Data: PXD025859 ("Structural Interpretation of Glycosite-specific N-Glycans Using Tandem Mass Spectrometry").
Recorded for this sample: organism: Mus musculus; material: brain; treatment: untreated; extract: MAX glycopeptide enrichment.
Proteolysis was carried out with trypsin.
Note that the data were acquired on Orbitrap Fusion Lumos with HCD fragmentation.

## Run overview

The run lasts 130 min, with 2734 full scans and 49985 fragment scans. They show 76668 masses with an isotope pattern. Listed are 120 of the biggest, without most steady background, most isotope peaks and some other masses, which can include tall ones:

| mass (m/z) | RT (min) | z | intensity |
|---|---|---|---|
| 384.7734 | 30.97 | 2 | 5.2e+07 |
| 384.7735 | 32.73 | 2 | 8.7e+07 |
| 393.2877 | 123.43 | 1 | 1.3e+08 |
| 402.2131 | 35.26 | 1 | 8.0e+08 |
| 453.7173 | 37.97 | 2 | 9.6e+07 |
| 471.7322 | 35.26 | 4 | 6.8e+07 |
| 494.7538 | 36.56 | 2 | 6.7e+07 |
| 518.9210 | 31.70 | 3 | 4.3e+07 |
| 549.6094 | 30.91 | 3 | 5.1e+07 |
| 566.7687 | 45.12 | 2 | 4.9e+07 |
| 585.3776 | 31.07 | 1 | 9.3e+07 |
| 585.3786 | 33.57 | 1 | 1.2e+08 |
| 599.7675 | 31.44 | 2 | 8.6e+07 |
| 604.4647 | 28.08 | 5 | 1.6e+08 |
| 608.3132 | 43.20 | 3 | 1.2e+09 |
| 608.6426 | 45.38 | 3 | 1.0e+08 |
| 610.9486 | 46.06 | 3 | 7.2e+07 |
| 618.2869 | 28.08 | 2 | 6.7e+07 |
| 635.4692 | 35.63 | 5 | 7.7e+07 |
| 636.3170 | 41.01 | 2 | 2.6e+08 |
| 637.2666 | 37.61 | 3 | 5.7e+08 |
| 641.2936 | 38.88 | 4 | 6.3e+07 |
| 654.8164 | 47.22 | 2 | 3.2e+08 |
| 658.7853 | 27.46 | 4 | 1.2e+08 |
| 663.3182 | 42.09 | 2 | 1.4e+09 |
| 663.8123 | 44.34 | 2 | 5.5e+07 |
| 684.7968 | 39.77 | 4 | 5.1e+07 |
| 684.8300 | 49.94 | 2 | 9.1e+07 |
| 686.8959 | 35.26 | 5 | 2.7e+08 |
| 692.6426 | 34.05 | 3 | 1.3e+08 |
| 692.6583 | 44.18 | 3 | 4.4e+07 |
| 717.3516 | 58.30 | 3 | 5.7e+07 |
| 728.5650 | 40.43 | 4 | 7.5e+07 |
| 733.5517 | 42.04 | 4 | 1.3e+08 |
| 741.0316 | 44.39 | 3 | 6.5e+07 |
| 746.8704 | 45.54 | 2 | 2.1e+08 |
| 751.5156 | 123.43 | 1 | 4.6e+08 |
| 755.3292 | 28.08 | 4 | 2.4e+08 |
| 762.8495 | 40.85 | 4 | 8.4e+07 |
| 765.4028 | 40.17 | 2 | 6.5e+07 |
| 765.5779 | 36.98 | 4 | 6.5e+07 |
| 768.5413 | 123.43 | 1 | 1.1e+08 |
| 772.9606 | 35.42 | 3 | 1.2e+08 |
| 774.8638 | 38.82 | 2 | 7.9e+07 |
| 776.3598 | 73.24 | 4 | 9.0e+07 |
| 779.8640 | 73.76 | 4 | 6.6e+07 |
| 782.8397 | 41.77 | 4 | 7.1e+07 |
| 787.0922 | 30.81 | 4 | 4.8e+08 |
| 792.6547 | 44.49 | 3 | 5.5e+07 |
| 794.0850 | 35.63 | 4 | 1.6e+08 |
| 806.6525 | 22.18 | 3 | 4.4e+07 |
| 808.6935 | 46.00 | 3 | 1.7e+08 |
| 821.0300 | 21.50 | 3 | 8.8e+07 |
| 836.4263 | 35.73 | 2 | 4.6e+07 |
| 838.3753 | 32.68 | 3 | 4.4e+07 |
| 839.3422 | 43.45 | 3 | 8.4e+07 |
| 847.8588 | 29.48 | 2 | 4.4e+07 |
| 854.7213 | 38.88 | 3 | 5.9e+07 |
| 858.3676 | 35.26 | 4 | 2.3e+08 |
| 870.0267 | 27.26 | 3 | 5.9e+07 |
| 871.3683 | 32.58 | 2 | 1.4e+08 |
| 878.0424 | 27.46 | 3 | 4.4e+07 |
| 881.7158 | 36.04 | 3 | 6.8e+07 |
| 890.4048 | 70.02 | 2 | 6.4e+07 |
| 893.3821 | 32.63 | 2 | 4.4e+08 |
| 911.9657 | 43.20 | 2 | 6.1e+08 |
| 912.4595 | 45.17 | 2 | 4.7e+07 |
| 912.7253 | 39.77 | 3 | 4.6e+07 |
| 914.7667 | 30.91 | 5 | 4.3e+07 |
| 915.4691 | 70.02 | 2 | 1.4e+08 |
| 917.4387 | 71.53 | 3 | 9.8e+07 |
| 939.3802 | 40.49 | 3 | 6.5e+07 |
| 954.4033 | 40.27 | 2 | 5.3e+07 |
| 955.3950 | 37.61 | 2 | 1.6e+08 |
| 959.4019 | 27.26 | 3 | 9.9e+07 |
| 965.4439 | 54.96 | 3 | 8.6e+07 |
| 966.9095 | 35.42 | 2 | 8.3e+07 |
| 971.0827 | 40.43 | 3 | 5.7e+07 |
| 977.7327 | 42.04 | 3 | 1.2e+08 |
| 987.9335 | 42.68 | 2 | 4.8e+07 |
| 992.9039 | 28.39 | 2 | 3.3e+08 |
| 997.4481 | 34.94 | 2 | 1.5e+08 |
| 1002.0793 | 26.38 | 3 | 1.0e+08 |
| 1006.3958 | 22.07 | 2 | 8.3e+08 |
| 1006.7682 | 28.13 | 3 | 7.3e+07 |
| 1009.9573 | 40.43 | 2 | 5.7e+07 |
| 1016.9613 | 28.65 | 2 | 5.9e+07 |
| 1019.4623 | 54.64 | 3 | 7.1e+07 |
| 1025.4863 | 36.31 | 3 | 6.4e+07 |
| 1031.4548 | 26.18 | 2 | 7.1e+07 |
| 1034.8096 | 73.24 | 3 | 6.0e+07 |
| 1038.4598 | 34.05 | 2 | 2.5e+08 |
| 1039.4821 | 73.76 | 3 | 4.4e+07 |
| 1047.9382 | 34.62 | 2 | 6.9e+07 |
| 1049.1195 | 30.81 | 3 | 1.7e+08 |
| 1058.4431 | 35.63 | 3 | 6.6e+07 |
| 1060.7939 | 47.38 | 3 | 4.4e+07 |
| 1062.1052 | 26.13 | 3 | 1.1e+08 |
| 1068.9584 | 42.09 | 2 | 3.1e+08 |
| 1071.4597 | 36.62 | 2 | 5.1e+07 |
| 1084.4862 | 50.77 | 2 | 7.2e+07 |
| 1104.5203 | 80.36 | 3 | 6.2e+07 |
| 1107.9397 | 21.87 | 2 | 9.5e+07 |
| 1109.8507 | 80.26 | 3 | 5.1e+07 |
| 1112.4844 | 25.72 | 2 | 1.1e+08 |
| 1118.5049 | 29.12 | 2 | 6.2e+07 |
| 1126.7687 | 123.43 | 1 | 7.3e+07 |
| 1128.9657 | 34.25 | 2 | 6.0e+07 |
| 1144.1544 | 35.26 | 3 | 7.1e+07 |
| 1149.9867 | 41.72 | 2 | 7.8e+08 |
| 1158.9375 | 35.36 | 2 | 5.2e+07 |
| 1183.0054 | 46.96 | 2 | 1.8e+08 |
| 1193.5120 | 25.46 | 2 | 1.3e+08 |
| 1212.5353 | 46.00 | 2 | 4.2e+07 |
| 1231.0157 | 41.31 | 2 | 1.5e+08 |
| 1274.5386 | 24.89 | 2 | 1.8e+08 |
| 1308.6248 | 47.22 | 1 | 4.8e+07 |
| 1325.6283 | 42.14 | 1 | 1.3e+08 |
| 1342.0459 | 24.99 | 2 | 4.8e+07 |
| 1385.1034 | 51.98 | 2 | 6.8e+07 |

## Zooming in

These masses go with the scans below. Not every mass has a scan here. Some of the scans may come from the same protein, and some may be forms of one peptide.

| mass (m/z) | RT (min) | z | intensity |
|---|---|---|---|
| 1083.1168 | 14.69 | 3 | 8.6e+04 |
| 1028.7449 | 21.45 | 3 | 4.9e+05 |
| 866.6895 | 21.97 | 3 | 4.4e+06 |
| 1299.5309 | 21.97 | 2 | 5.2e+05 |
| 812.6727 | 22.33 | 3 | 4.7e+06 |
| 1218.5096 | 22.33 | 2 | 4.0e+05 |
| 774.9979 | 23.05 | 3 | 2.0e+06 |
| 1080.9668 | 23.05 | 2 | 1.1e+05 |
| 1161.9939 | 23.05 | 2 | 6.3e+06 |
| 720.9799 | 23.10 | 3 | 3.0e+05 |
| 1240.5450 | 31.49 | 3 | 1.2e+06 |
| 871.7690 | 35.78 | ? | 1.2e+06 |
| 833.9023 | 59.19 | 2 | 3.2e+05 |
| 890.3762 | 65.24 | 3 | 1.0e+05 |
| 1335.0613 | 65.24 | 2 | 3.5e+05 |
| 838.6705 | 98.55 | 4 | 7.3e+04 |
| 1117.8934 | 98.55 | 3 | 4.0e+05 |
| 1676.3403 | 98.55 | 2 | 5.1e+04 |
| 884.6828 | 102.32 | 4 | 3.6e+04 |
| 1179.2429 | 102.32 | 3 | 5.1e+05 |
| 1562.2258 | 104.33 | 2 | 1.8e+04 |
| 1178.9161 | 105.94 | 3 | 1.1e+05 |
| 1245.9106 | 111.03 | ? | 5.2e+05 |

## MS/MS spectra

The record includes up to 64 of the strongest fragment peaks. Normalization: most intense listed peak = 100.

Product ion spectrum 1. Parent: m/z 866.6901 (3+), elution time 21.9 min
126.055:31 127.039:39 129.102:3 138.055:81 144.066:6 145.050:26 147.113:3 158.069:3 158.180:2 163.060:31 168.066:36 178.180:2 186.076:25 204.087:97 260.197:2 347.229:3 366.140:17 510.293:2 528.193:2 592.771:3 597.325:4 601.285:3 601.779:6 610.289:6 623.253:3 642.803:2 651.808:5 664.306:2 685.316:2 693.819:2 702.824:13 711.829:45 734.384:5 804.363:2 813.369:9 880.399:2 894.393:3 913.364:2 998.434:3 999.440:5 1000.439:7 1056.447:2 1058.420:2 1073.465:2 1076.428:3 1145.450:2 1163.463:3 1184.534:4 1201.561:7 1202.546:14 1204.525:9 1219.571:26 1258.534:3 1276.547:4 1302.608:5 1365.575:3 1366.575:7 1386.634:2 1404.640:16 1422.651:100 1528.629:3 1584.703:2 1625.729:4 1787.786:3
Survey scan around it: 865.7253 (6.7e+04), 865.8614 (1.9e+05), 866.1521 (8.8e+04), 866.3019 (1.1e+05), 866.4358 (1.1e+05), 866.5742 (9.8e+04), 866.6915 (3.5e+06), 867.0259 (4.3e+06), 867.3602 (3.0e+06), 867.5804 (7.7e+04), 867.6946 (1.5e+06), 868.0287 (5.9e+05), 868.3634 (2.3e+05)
Peptide candidates:
#1 ENQN(+1378.48)HSYSLK, probability 90%
Protein: Integrin alpha-V (Itgav, P43406)
Explained peaks: 1422.65 (Y1); 204.09 (HexNAc); 138.06 (HexNAc fragment); 711.83 (Y1^2+); 168.07 (HexNAc-2H2O); 1219.57 (Y0); 186.08 (HexNAc-H2O); 366.14 (HexHexNAc); 813.37 (Y2^2+); 144.07 (HexNAc fragment); 610.29 (Y0^2+); 734.38 (y(6)); 1625.73 (Y2); 597.33 (y(5)); 147.11 (y(1)); 347.23 (y(3)); 129.10 (y(1)-H2O); 1787.79 (Y3); 623.25 (b(5)); 894.39 (Y3^2+); 528.19 (Hex2HexNAc); 260.20 (y(2)); 1056.45 (b(9)-NH3); 1073.47 (b(9)); 510.29 (y(4))

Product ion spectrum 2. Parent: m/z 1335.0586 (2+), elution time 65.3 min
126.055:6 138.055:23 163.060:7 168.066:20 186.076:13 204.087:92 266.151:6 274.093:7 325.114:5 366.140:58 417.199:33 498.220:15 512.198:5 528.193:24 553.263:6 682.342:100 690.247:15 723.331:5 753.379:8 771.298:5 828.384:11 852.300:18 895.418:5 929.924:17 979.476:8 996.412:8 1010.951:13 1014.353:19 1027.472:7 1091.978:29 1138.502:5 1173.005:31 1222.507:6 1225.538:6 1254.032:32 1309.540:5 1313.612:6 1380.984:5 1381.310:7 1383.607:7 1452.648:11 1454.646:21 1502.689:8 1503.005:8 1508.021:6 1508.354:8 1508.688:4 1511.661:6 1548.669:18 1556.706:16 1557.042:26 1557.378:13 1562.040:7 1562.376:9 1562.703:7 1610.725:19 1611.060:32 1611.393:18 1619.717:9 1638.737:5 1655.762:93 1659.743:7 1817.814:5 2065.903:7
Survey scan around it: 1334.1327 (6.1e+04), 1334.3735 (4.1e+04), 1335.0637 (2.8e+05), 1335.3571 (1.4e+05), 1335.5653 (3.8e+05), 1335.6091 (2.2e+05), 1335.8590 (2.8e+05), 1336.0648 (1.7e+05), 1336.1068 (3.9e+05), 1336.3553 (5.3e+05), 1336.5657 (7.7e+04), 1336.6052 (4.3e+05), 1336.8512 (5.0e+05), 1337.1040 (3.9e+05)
Peptide candidates: no confident match

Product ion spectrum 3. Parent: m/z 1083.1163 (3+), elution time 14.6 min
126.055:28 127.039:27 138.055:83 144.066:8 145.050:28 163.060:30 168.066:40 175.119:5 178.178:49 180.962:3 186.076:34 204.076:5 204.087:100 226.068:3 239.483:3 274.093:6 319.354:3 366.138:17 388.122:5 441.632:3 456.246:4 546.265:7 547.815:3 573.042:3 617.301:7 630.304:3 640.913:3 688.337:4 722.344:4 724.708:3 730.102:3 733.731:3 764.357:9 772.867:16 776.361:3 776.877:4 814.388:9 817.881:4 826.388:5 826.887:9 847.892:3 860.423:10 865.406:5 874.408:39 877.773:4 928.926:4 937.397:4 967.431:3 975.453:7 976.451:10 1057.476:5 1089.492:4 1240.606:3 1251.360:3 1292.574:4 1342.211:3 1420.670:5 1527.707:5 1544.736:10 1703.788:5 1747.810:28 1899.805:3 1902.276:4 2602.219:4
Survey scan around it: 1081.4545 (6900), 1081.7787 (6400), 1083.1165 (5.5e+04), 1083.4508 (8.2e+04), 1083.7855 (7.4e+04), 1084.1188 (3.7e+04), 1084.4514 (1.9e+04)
Peptide candidates:
#1 TPEKNDTAAAGQGER, glycosylated (about 1703 Da of glycan, composition uncertain), probability 90%
Protein: Integrin alpha-V (Itgav, P43406)
Explained peaks: 204.09 (HexNAc); 138.06 (HexNAc fragment); 168.07 (HexNAc-2H2O); 874.41 (Y1^2+); 186.08 (HexNAc-H2O); 1747.81 (Y1); 366.14 (HexHexNAc); 772.87 (Y0^2+); 1544.74 (Y0); 860.42 (y(9)); 144.07 (HexNAc fragment); 617.30 (y(6)); 975.45 (y(10)); 546.27 (y(5)); 175.12 (y(1)); 688.34 (y(7)); 1089.49 (y(11)); 722.34 (y(14)^2+); 456.25 (b(4))

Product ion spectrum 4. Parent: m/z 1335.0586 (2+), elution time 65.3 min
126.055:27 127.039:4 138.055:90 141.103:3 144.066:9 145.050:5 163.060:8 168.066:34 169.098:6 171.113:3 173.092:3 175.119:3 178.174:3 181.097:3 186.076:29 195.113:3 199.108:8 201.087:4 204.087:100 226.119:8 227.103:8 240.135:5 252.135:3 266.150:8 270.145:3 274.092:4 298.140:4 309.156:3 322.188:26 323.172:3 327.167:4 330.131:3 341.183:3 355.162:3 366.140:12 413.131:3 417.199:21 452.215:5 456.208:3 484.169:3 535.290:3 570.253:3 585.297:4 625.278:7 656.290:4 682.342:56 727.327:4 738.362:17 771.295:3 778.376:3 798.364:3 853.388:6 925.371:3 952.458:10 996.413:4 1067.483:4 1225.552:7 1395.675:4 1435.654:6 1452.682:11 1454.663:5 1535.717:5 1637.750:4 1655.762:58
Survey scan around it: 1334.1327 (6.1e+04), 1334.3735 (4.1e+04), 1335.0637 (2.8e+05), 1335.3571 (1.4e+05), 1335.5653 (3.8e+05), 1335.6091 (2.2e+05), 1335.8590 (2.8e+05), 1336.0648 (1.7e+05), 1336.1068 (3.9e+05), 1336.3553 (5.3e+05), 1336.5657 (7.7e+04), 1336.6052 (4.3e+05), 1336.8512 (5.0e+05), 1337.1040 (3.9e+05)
Peptide candidates:
#1 IN(+1216.42)GTDVDIGMDFR, probability 90%
Protein: Contactin-4 (Cntn4, Q69Z26)
Explained peaks: 204.09 (HexNAc); 138.06 (HexNAc fragment); 1655.76 (Y1); 168.07 (HexNAc-2H2O); 186.08 (HexNAc-H2O); 322.19 (y(2)); 738.36 (y(6)); 366.14 (HexHexNAc); 1452.68 (Y0); 952.46 (y(8)); 144.07 (HexNAc fragment); 1225.55 (y(11)); 625.28 (y(5)); 853.39 (y(7)); 1067.48 (y(9)); 171.11 (int IG); 175.12 (y(1)); 330.13 (int DVD)

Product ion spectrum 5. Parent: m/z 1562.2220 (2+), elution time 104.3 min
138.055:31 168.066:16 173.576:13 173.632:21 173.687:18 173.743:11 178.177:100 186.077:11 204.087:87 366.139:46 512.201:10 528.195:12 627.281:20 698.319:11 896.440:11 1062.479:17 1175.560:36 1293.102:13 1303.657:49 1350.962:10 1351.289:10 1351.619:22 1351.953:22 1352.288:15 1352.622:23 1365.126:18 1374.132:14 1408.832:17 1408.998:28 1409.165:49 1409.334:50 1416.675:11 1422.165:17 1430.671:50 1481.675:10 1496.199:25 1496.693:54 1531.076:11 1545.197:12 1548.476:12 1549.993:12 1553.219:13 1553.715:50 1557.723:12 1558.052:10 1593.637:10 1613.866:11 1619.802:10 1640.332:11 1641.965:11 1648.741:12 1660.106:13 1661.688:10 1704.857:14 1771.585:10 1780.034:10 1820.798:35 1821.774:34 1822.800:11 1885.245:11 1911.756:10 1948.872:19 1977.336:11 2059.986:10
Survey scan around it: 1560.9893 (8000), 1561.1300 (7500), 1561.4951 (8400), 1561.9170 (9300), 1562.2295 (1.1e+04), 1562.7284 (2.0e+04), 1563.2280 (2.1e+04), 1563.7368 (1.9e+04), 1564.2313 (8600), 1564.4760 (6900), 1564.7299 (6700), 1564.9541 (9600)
Peptide candidates:
#1 GDFLASLENDIKPAFGTNQEDYASYIMN, probability 90%
Protein: Vesicle-fusing ATPase (Nsf, P46460)
Explained peaks: 1496.69 (b(27)^2+ isotope); 1430.67 (b(26)^2+); 1553.72 (precursor-NH3^2+); 1303.66 (b(12)); 1175.56 (b(11)); 1820.80 (y(16)); 1496.20 (b(27)^2+); 627.28 (y(5)); 1948.87 (y(17)); 1365.13 (b(25)-H2O^2+); 1062.48 (b(10)); 1422.17 (b(26)-NH3^2+); 1374.13 (b(25)^2+); 1553.22 (precursor-H2O^2+); 698.32 (y(6))

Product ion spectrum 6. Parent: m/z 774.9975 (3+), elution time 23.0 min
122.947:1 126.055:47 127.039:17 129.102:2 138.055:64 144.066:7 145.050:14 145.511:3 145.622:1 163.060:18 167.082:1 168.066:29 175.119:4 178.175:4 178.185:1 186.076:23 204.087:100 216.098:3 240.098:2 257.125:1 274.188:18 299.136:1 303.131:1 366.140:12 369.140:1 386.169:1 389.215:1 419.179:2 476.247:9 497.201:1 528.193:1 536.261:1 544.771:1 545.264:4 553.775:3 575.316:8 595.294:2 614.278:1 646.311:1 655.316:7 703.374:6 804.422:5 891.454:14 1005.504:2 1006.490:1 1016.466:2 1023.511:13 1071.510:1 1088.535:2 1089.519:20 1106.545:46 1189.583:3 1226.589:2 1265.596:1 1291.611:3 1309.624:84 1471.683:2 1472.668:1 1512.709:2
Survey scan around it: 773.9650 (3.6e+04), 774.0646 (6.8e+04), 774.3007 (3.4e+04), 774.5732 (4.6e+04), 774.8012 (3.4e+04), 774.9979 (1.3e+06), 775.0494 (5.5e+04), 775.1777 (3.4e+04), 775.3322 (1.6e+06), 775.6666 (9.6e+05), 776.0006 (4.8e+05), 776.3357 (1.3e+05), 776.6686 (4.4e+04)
Peptide candidates:
#1 TN(+1216.42)STQVSDVR, probability 90%
Protein: Receptor-type tyrosine-protein phosphatase eta (Ptprj, Q64455)
Explained peaks: 204.09 (HexNAc); 1309.62 (Y1); 138.06 (HexNAc fragment); 1106.55 (Y0); 168.07 (HexNAc-2H2O); 186.08 (HexNAc-H2O); 274.19 (y(2)); 891.45 (y(8)); 366.14 (HexHexNAc); 476.25 (y(4)); 575.32 (y(5)); 144.07 (HexNAc fragment); 655.32 (Y1^2+); 703.37 (y(6)); 804.42 (y(7)); 175.12 (y(1)); 553.78 (Y0^2+); 216.10 (b(2)); 1512.71 (Y2); 1005.50 (y(9)); 303.13 (b(3)); 614.28 (b(6)-NH3); 389.22 (y(3)); 386.17 (b(4)-H2O); 528.19 (Hex2HexNAc)

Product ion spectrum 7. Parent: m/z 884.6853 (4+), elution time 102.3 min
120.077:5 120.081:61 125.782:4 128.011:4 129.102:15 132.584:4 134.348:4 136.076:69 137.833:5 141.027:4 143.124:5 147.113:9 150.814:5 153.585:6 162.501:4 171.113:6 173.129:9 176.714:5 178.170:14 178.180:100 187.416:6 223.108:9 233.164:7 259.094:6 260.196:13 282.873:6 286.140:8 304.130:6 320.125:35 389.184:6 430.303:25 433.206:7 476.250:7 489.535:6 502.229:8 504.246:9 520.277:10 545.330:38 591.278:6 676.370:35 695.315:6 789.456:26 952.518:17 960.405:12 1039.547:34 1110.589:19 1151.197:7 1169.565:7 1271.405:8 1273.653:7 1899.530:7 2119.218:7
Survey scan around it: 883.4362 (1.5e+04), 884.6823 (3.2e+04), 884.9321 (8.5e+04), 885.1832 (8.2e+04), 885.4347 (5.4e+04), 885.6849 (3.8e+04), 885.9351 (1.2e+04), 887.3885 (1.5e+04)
Peptide candidates:
#1 GDFLASLENDIKPAFGTNQEDYASYIMN(+0.98)GIIK, probability 90%
Protein: Vesicle-fusing ATPase (Nsf, P46460)
Explained peaks: 136.08 (immonium Y); 120.08 (immonium F); 545.33 (y(5)); 676.37 (y(6)); 320.13 (b(3)); 1039.55 (y(9)); 789.46 (y(7)); 430.30 (y(4)); 1110.59 (y(10)); 952.52 (y(8)); 129.10 (y(1)-H2O); 260.20 (y(2)); 520.28 (y(9)^2+); 504.25 (b(5)); 147.11 (y(1)); 286.14 (int N(+0.98)GI); 476.25 (a(5)); 1273.65 (y(11)); 433.21 (b(4)); 171.11 (int GI); 591.28 (b(6))

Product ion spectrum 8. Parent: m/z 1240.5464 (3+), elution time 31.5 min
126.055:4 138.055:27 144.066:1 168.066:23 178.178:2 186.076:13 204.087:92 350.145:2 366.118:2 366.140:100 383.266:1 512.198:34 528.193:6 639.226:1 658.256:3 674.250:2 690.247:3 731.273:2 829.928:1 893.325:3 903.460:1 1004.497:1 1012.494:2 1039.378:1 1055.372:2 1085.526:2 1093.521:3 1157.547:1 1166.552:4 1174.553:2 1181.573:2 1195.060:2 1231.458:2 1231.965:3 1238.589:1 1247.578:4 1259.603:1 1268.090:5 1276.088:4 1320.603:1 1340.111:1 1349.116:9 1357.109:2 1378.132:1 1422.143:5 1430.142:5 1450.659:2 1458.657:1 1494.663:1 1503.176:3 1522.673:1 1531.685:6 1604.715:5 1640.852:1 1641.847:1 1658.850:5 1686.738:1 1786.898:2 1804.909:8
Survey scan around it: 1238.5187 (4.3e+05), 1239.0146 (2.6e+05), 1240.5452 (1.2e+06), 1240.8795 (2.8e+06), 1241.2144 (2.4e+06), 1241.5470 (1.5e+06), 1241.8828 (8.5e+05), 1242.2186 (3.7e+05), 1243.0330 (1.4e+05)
Peptide candidates: unidentified

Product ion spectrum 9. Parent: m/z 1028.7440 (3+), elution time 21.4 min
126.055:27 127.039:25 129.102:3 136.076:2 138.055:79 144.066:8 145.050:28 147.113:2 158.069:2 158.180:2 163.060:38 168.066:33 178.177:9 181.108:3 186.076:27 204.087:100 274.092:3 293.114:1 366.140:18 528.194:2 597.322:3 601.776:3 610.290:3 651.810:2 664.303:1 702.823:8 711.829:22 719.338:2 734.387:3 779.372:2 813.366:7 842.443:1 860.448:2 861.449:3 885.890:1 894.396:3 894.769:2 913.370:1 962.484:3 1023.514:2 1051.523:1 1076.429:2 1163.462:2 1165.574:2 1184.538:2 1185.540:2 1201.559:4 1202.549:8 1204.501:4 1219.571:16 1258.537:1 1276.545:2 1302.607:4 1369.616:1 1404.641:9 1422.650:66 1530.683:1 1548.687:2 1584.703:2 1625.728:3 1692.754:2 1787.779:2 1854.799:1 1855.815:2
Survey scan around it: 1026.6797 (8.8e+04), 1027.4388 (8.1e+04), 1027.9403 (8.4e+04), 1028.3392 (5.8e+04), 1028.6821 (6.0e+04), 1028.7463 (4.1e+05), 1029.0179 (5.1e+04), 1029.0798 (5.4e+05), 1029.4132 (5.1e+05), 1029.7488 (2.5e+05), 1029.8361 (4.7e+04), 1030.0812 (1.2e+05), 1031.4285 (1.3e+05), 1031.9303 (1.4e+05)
Peptide candidates:
#1 ENQNHSYSLK carrying about 1865 Da of N-glycan of unsettled composition, probability 90%
Protein: Integrin alpha-V (Itgav, P43406)
Explained peaks: 204.09 (HexNAc); 138.06 (HexNAc fragment); 1422.65 (Y1); 168.07 (HexNAc-2H2O); 186.08 (HexNAc-H2O); 711.83 (Y1^2+); 366.14 (HexHexNAc); 1219.57 (Y0); 144.07 (HexNAc fragment); 813.37 (Y2^2+); 1625.73 (Y2); 129.10 (y(1)-H2O); 610.29 (Y0^2+); 734.39 (y(6)); 894.40 (Y3^2+); 597.32 (y(5)); 1787.78 (Y3); 528.19 (Hex2HexNAc); 147.11 (y(1)); 136.08 (immonium Y)

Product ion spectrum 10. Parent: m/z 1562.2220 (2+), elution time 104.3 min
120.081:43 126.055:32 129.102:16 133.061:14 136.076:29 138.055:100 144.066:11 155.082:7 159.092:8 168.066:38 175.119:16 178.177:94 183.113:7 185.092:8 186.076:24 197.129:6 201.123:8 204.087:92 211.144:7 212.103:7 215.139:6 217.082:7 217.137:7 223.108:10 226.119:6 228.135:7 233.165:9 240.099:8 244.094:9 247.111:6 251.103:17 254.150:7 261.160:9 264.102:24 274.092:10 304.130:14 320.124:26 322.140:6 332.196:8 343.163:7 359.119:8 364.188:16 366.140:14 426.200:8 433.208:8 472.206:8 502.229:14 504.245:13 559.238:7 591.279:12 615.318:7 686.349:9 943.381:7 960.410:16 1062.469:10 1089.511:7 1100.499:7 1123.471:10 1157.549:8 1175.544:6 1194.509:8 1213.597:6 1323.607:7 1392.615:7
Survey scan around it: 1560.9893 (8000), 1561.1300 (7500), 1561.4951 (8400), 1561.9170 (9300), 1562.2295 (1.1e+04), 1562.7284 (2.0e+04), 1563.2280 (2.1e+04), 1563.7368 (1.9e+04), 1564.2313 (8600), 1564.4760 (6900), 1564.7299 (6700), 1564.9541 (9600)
Against scan 7, this peptide measures about 412.28 Da lighter. Recurring here: that scan's b(3), b(4), b(5) and b(6).
Peptide candidates:
#1 GDFLASLENDIKPAFGTNQEDYASYIMN, probability 90%
Protein: Vesicle-fusing ATPase (Nsf, P46460)
Explained peaks: 120.08 (immonium F); 136.08 (immonium Y); 320.12 (b(3)); 264.10 (y(2)); 364.19 (int SYI); 133.06 (y(1)); 304.13 (int YAS-H2O); 504.25 (b(5)); 591.28 (b(6)); 1062.47 (b(10)); 686.35 (b(7)-H2O); 433.21 (b(4)); 472.21 (int LEND); 332.20 (int FLA); 359.12 (int END); 1157.55 (b(11)-H2O); 343.16 (int NDI); 322.14 (int YAS)

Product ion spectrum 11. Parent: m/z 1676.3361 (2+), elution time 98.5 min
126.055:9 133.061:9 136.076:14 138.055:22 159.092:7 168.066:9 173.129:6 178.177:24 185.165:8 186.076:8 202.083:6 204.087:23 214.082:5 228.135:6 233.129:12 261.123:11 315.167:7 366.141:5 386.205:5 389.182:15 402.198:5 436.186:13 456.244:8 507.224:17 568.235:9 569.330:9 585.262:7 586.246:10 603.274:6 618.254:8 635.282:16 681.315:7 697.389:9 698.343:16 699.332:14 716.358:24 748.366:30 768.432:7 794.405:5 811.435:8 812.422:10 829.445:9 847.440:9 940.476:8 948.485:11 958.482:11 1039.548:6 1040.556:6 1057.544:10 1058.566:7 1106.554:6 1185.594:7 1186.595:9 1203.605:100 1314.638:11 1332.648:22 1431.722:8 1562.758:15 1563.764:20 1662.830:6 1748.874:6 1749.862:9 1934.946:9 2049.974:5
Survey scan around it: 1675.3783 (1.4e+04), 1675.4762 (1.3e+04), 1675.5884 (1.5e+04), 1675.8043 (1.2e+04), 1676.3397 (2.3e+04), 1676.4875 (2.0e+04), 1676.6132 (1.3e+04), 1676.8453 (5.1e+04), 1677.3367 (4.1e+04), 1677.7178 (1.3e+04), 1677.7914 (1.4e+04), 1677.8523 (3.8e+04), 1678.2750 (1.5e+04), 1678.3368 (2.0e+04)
Peptide candidates:
#1 TGTAASNLIEVFVDGQSVMVEPGTTVLQAC(+57.02)EK, probability 99%
Protein: NADH-ubiquinone oxidoreductase 75 kDa subunit, mitochondrial (Ndufs1, Q91VD9)
Explained peaks: 1203.61 (y(11)); 748.37 (y(6)); 716.36 (b(8)); 1332.65 (y(12)); 1563.76 (y(14) isotope); 507.22 (y(4)); 635.28 (y(5)); 698.34 (b(8)-H2O); 1562.76 (y(14)); 699.33 (b(8)-NH3); 436.19 (y(3)); 1314.64 (y(12)-H2O); 958.48 (b(10)); 948.49 (y(8)); 586.25 (b(7)-NH3); 812.42 (b(9)-NH3); 1057.54 (b(11)); 847.44 (y(7)); 1186.60 (y(11)-H2O isotope); 569.33 (int PGTTVL); 829.45 (b(9)); 1431.72 (y(13)); 618.25 (y(5)-NH3); 940.48 (b(10)-H2O); 456.24 (int PGTTV); 811.44 (b(9)-H2O); 315.17 (int SNL); 585.26 (b(7)-H2O); 1185.59 (y(11)-H2O); 1040.56 (b(11)-H2O isotope); 1039.55 (b(11)-H2O); 1106.55 (y(10)); 228.14 (int NL); 603.27 (b(7)); 202.08 (int SN); 386.21 (int ASNL); 402.20 (b(5))

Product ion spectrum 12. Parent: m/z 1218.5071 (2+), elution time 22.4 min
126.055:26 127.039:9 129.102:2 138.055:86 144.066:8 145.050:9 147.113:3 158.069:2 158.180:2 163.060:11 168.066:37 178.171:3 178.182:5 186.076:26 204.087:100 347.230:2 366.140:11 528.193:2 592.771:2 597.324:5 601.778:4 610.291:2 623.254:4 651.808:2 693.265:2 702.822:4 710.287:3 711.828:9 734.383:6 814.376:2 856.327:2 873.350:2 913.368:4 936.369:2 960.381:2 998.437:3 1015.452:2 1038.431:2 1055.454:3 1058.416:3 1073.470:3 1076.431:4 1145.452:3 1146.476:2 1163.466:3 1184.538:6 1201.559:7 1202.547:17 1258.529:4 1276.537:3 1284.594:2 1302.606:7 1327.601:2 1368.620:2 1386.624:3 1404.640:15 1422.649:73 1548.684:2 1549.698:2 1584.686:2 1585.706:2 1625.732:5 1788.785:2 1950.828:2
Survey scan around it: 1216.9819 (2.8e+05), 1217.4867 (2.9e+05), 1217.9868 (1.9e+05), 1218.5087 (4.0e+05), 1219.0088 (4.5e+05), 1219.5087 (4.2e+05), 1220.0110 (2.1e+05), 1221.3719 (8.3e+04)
Peptide candidates:
#1 ENQN(+1216.42)HSYSLK, probability 90%
Protein: Integrin alpha-V (Itgav, P43406)
Explained peaks: 204.09 (HexNAc); 138.06 (HexNAc fragment); 1422.65 (Y1); 168.07 (HexNAc-2H2O); 186.08 (HexNAc-H2O); 366.14 (HexHexNAc); 711.83 (Y1^2+); 144.07 (HexNAc fragment); 734.38 (y(6)); 1625.73 (Y2); 597.32 (y(5)); 623.25 (b(5)); 1073.47 (b(9)); 710.29 (b(6)); 147.11 (y(1)); 1055.45 (b(9)-H2O); 610.29 (Y0^2+); 856.33 (b(7)-NH3); 873.35 (b(7)); 528.19 (Hex2HexNAc); 693.27 (b(6)-NH3); 960.38 (b(8)); 129.10 (y(1)-H2O); 347.23 (y(3))

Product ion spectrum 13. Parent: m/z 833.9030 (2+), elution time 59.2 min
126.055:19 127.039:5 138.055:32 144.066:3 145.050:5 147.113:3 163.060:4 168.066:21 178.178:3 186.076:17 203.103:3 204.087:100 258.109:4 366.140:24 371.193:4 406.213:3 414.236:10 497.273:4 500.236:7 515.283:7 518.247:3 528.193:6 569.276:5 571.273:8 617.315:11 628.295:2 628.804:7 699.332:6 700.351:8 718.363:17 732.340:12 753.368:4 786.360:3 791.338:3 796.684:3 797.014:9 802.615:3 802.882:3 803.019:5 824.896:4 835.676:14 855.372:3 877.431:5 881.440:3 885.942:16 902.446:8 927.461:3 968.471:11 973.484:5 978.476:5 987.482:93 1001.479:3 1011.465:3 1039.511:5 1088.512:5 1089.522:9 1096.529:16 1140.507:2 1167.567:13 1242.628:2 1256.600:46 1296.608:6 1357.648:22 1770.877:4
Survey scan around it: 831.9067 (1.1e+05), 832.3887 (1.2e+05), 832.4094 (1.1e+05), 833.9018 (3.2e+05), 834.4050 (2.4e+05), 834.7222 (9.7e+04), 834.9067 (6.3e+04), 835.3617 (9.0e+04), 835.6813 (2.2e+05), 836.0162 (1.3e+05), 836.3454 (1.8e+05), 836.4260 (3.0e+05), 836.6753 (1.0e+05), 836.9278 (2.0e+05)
Peptide candidates:
#1 ADALQ(+0.98)AGASQFETSAAK, probability 99%
Protein: Vesicle-associated membrane protein 2 (Vamp2, P63044) (or a close relative)
Explained peaks: 1096.53 (y(11)); 1167.57 (y(12)); 968.47 (y(9)); 571.27 (b(6)); 500.24 (b(5)); 1296.61 (y(13)); 699.33 (b(8)); 1039.51 (y(10)); 824.90 (precursor-H2O^2+); 371.19 (b(4)); 258.11 (b(3)); 147.11 (y(1)); 786.36 (b(9)); 881.44 (y(8)); 628.30 (b(7))

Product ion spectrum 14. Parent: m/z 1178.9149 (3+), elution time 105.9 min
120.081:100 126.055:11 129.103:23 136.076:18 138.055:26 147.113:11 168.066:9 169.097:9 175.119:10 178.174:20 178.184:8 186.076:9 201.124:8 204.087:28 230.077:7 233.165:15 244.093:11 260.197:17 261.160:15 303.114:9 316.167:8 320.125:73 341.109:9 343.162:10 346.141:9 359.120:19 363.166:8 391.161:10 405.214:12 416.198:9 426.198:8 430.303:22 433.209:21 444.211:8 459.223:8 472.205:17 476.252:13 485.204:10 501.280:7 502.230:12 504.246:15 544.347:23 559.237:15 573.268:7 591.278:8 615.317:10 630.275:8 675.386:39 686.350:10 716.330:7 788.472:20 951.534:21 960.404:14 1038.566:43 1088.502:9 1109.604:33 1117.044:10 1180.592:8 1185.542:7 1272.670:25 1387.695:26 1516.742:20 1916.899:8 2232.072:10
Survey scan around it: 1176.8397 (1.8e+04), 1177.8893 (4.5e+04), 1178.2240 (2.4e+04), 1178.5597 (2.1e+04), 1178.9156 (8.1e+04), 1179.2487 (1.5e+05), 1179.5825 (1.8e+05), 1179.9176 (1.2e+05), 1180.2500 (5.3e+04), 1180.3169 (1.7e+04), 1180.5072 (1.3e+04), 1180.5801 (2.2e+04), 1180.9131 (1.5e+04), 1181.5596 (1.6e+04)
Against scan 7, the neutral mass is about 0.99 Da lighter. Recurring here: scan 7's b(3), b(4), b(5), b(6), y(1), y(2) and y(4). Moved by the same mass: scan 7's y(5) to 544.35, y(6) to 675.39, y(7) to 788.47, y(8) to 951.53, y(9) to 1038.57.
Peptide candidates:
#1 GDFLASLENDIKPAFGTNQEDYASYIMNGIIK, probability 99%
Protein: Vesicle-fusing ATPase (Nsf, P46460)
Explained peaks: 120.08 (immonium F); 320.13 (b(3)); 1038.57 (y(9)); 675.39 (y(6)); 1109.60 (y(10)); 1387.70 (y(12)); 1272.67 (y(11)); 129.10 (y(1)-H2O); 544.35 (y(5)); 430.30 (y(4)); 951.53 (y(8)); 433.21 (b(4)); 1516.74 (y(13)); 788.47 (y(7)); 359.12 (int END); 136.08 (immonium Y); 472.21 (int LEND); 260.20 (y(2)); 504.25 (b(5)); 233.17 (int FL-CO); 261.16 (int FL); 476.25 (a(5)); 405.21 (a(4)); 147.11 (y(1)); 244.09 (int EN); 2232.07 (y(20)); 343.16 (int NDI); 686.35 (b(7)-H2O); 485.20 (int YASY); 341.11 (int END-H2O); 169.10 (int PA); 416.20 (int IMNG); 303.11 (int MNG); 591.28 (b(6)); 1916.90 (y(17)); 1180.59 (y(21)^2+); 444.21 (int SLEN); 316.17 (int PAF); 201.12 (int SL); 573.27 (b(6)-H2O); 230.08 (int ND)

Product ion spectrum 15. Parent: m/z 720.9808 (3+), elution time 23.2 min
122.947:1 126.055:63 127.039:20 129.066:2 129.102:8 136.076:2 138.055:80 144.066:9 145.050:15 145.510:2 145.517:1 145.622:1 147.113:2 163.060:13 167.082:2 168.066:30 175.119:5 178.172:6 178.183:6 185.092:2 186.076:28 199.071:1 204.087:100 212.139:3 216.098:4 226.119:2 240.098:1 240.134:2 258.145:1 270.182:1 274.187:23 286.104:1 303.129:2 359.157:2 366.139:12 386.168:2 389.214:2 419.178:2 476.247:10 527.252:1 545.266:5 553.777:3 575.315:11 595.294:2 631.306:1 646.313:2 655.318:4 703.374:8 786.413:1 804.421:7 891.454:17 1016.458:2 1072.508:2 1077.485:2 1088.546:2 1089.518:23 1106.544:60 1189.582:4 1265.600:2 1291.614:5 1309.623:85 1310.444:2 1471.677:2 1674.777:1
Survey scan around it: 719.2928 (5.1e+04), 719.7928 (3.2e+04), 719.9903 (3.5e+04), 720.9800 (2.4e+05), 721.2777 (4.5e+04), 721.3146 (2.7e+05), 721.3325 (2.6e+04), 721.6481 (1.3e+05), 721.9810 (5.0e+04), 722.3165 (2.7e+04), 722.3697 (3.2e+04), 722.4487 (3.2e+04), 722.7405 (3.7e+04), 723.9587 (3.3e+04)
Peptide candidates:
#1 TN(+1054.37)STQVSDVR, probability 90%
Protein: Receptor-type tyrosine-protein phosphatase eta (Ptprj, Q64455)
Explained peaks: 204.09 (HexNAc); 1309.62 (Y1); 138.06 (HexNAc fragment); 1106.54 (Y0); 168.07 (HexNAc-2H2O); 186.08 (HexNAc-H2O); 274.19 (y(2)); 891.45 (y(8)); 366.14 (HexHexNAc); 575.32 (y(5)); 476.25 (y(4)); 144.07 (HexNAc fragment); 703.37 (y(6)); 804.42 (y(7)); 175.12 (y(1)); 216.10 (b(2)); 655.32 (Y1^2+); 553.78 (Y0^2+); 389.21 (y(3)); 386.17 (b(4)-H2O); 303.13 (b(3)); 786.41 (y(7)-H2O); 286.10 (b(3)-NH3); 631.31 (b(6)); 199.07 (b(2)-NH3)

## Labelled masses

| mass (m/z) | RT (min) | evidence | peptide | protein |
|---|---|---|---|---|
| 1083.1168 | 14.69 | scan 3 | TPEKNDTAAAGQGER plus an N-glycan near 1703 Da; its composition is open | Itgav |
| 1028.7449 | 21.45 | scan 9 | ENQNHSYSLK plus an N-glycan near 1865 Da; its composition is open | Itgav |
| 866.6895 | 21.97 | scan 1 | ENQN(+1378.48)HSYSLK | Itgav |
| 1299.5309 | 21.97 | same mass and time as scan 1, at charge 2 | ENQN(+1378.48)HSYSLK | Itgav |
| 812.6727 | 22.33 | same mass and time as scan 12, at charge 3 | ENQN(+1216.42)HSYSLK | Itgav |
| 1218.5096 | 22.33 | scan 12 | ENQN(+1216.42)HSYSLK | Itgav |
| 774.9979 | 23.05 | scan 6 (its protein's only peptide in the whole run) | TN(+1216.42)STQVSDVR | Ptprj (rests on one peptide) |
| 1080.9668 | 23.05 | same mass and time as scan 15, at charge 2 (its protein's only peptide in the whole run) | TN(+1054.37)STQVSDVR | Ptprj (rests on one peptide) |
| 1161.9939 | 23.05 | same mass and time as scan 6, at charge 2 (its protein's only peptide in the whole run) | TN(+1216.42)STQVSDVR | Ptprj (rests on one peptide) |
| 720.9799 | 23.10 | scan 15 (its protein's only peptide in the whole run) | TN(+1054.37)STQVSDVR | Ptprj (rests on one peptide) |
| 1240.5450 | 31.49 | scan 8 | no label | - |
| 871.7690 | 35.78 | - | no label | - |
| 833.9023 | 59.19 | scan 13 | ADALQ(+0.98)AGASQFETSAAK | Vamp2 (or a close relative) |
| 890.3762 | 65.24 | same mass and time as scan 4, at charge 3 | IN(+1216.42)GTDVDIGMDFR | Cntn4 |
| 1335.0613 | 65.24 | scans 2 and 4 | IN(+1216.42)GTDVDIGMDFR | Cntn4 |
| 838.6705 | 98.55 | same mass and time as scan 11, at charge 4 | TGTAASNLIEVFVDGQSVMVEPGTTVLQAC(+57.02)EK | Ndufs1 |
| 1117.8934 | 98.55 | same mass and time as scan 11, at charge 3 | TGTAASNLIEVFVDGQSVMVEPGTTVLQAC(+57.02)EK | Ndufs1 |
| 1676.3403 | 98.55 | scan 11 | TGTAASNLIEVFVDGQSVMVEPGTTVLQAC(+57.02)EK | Ndufs1 |
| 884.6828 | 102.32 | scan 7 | GDFLASLENDIKPAFGTNQEDYASYIMN(+0.98)GIIK | Nsf |
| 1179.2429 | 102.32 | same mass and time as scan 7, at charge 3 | GDFLASLENDIKPAFGTNQEDYASYIMN(+0.98)GIIK | Nsf |
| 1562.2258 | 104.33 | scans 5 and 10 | GDFLASLENDIKPAFGTNQEDYASYIMN | Nsf |
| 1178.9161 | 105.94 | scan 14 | GDFLASLENDIKPAFGTNQEDYASYIMNGIIK | Nsf |
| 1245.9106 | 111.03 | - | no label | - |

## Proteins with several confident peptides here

- Scans 1, 3, 9 and 12: 2 peptides of Integrin alpha-V (Itgav, P43406). These scans cover residues 865-879 and 938-947 of its 1044 residues.
- Scans 5, 7, 10 and 14: 2 peptides of Vesicle-fusing ATPase (Nsf, P46460). These scans cover residues 478-509 of its 744 residues.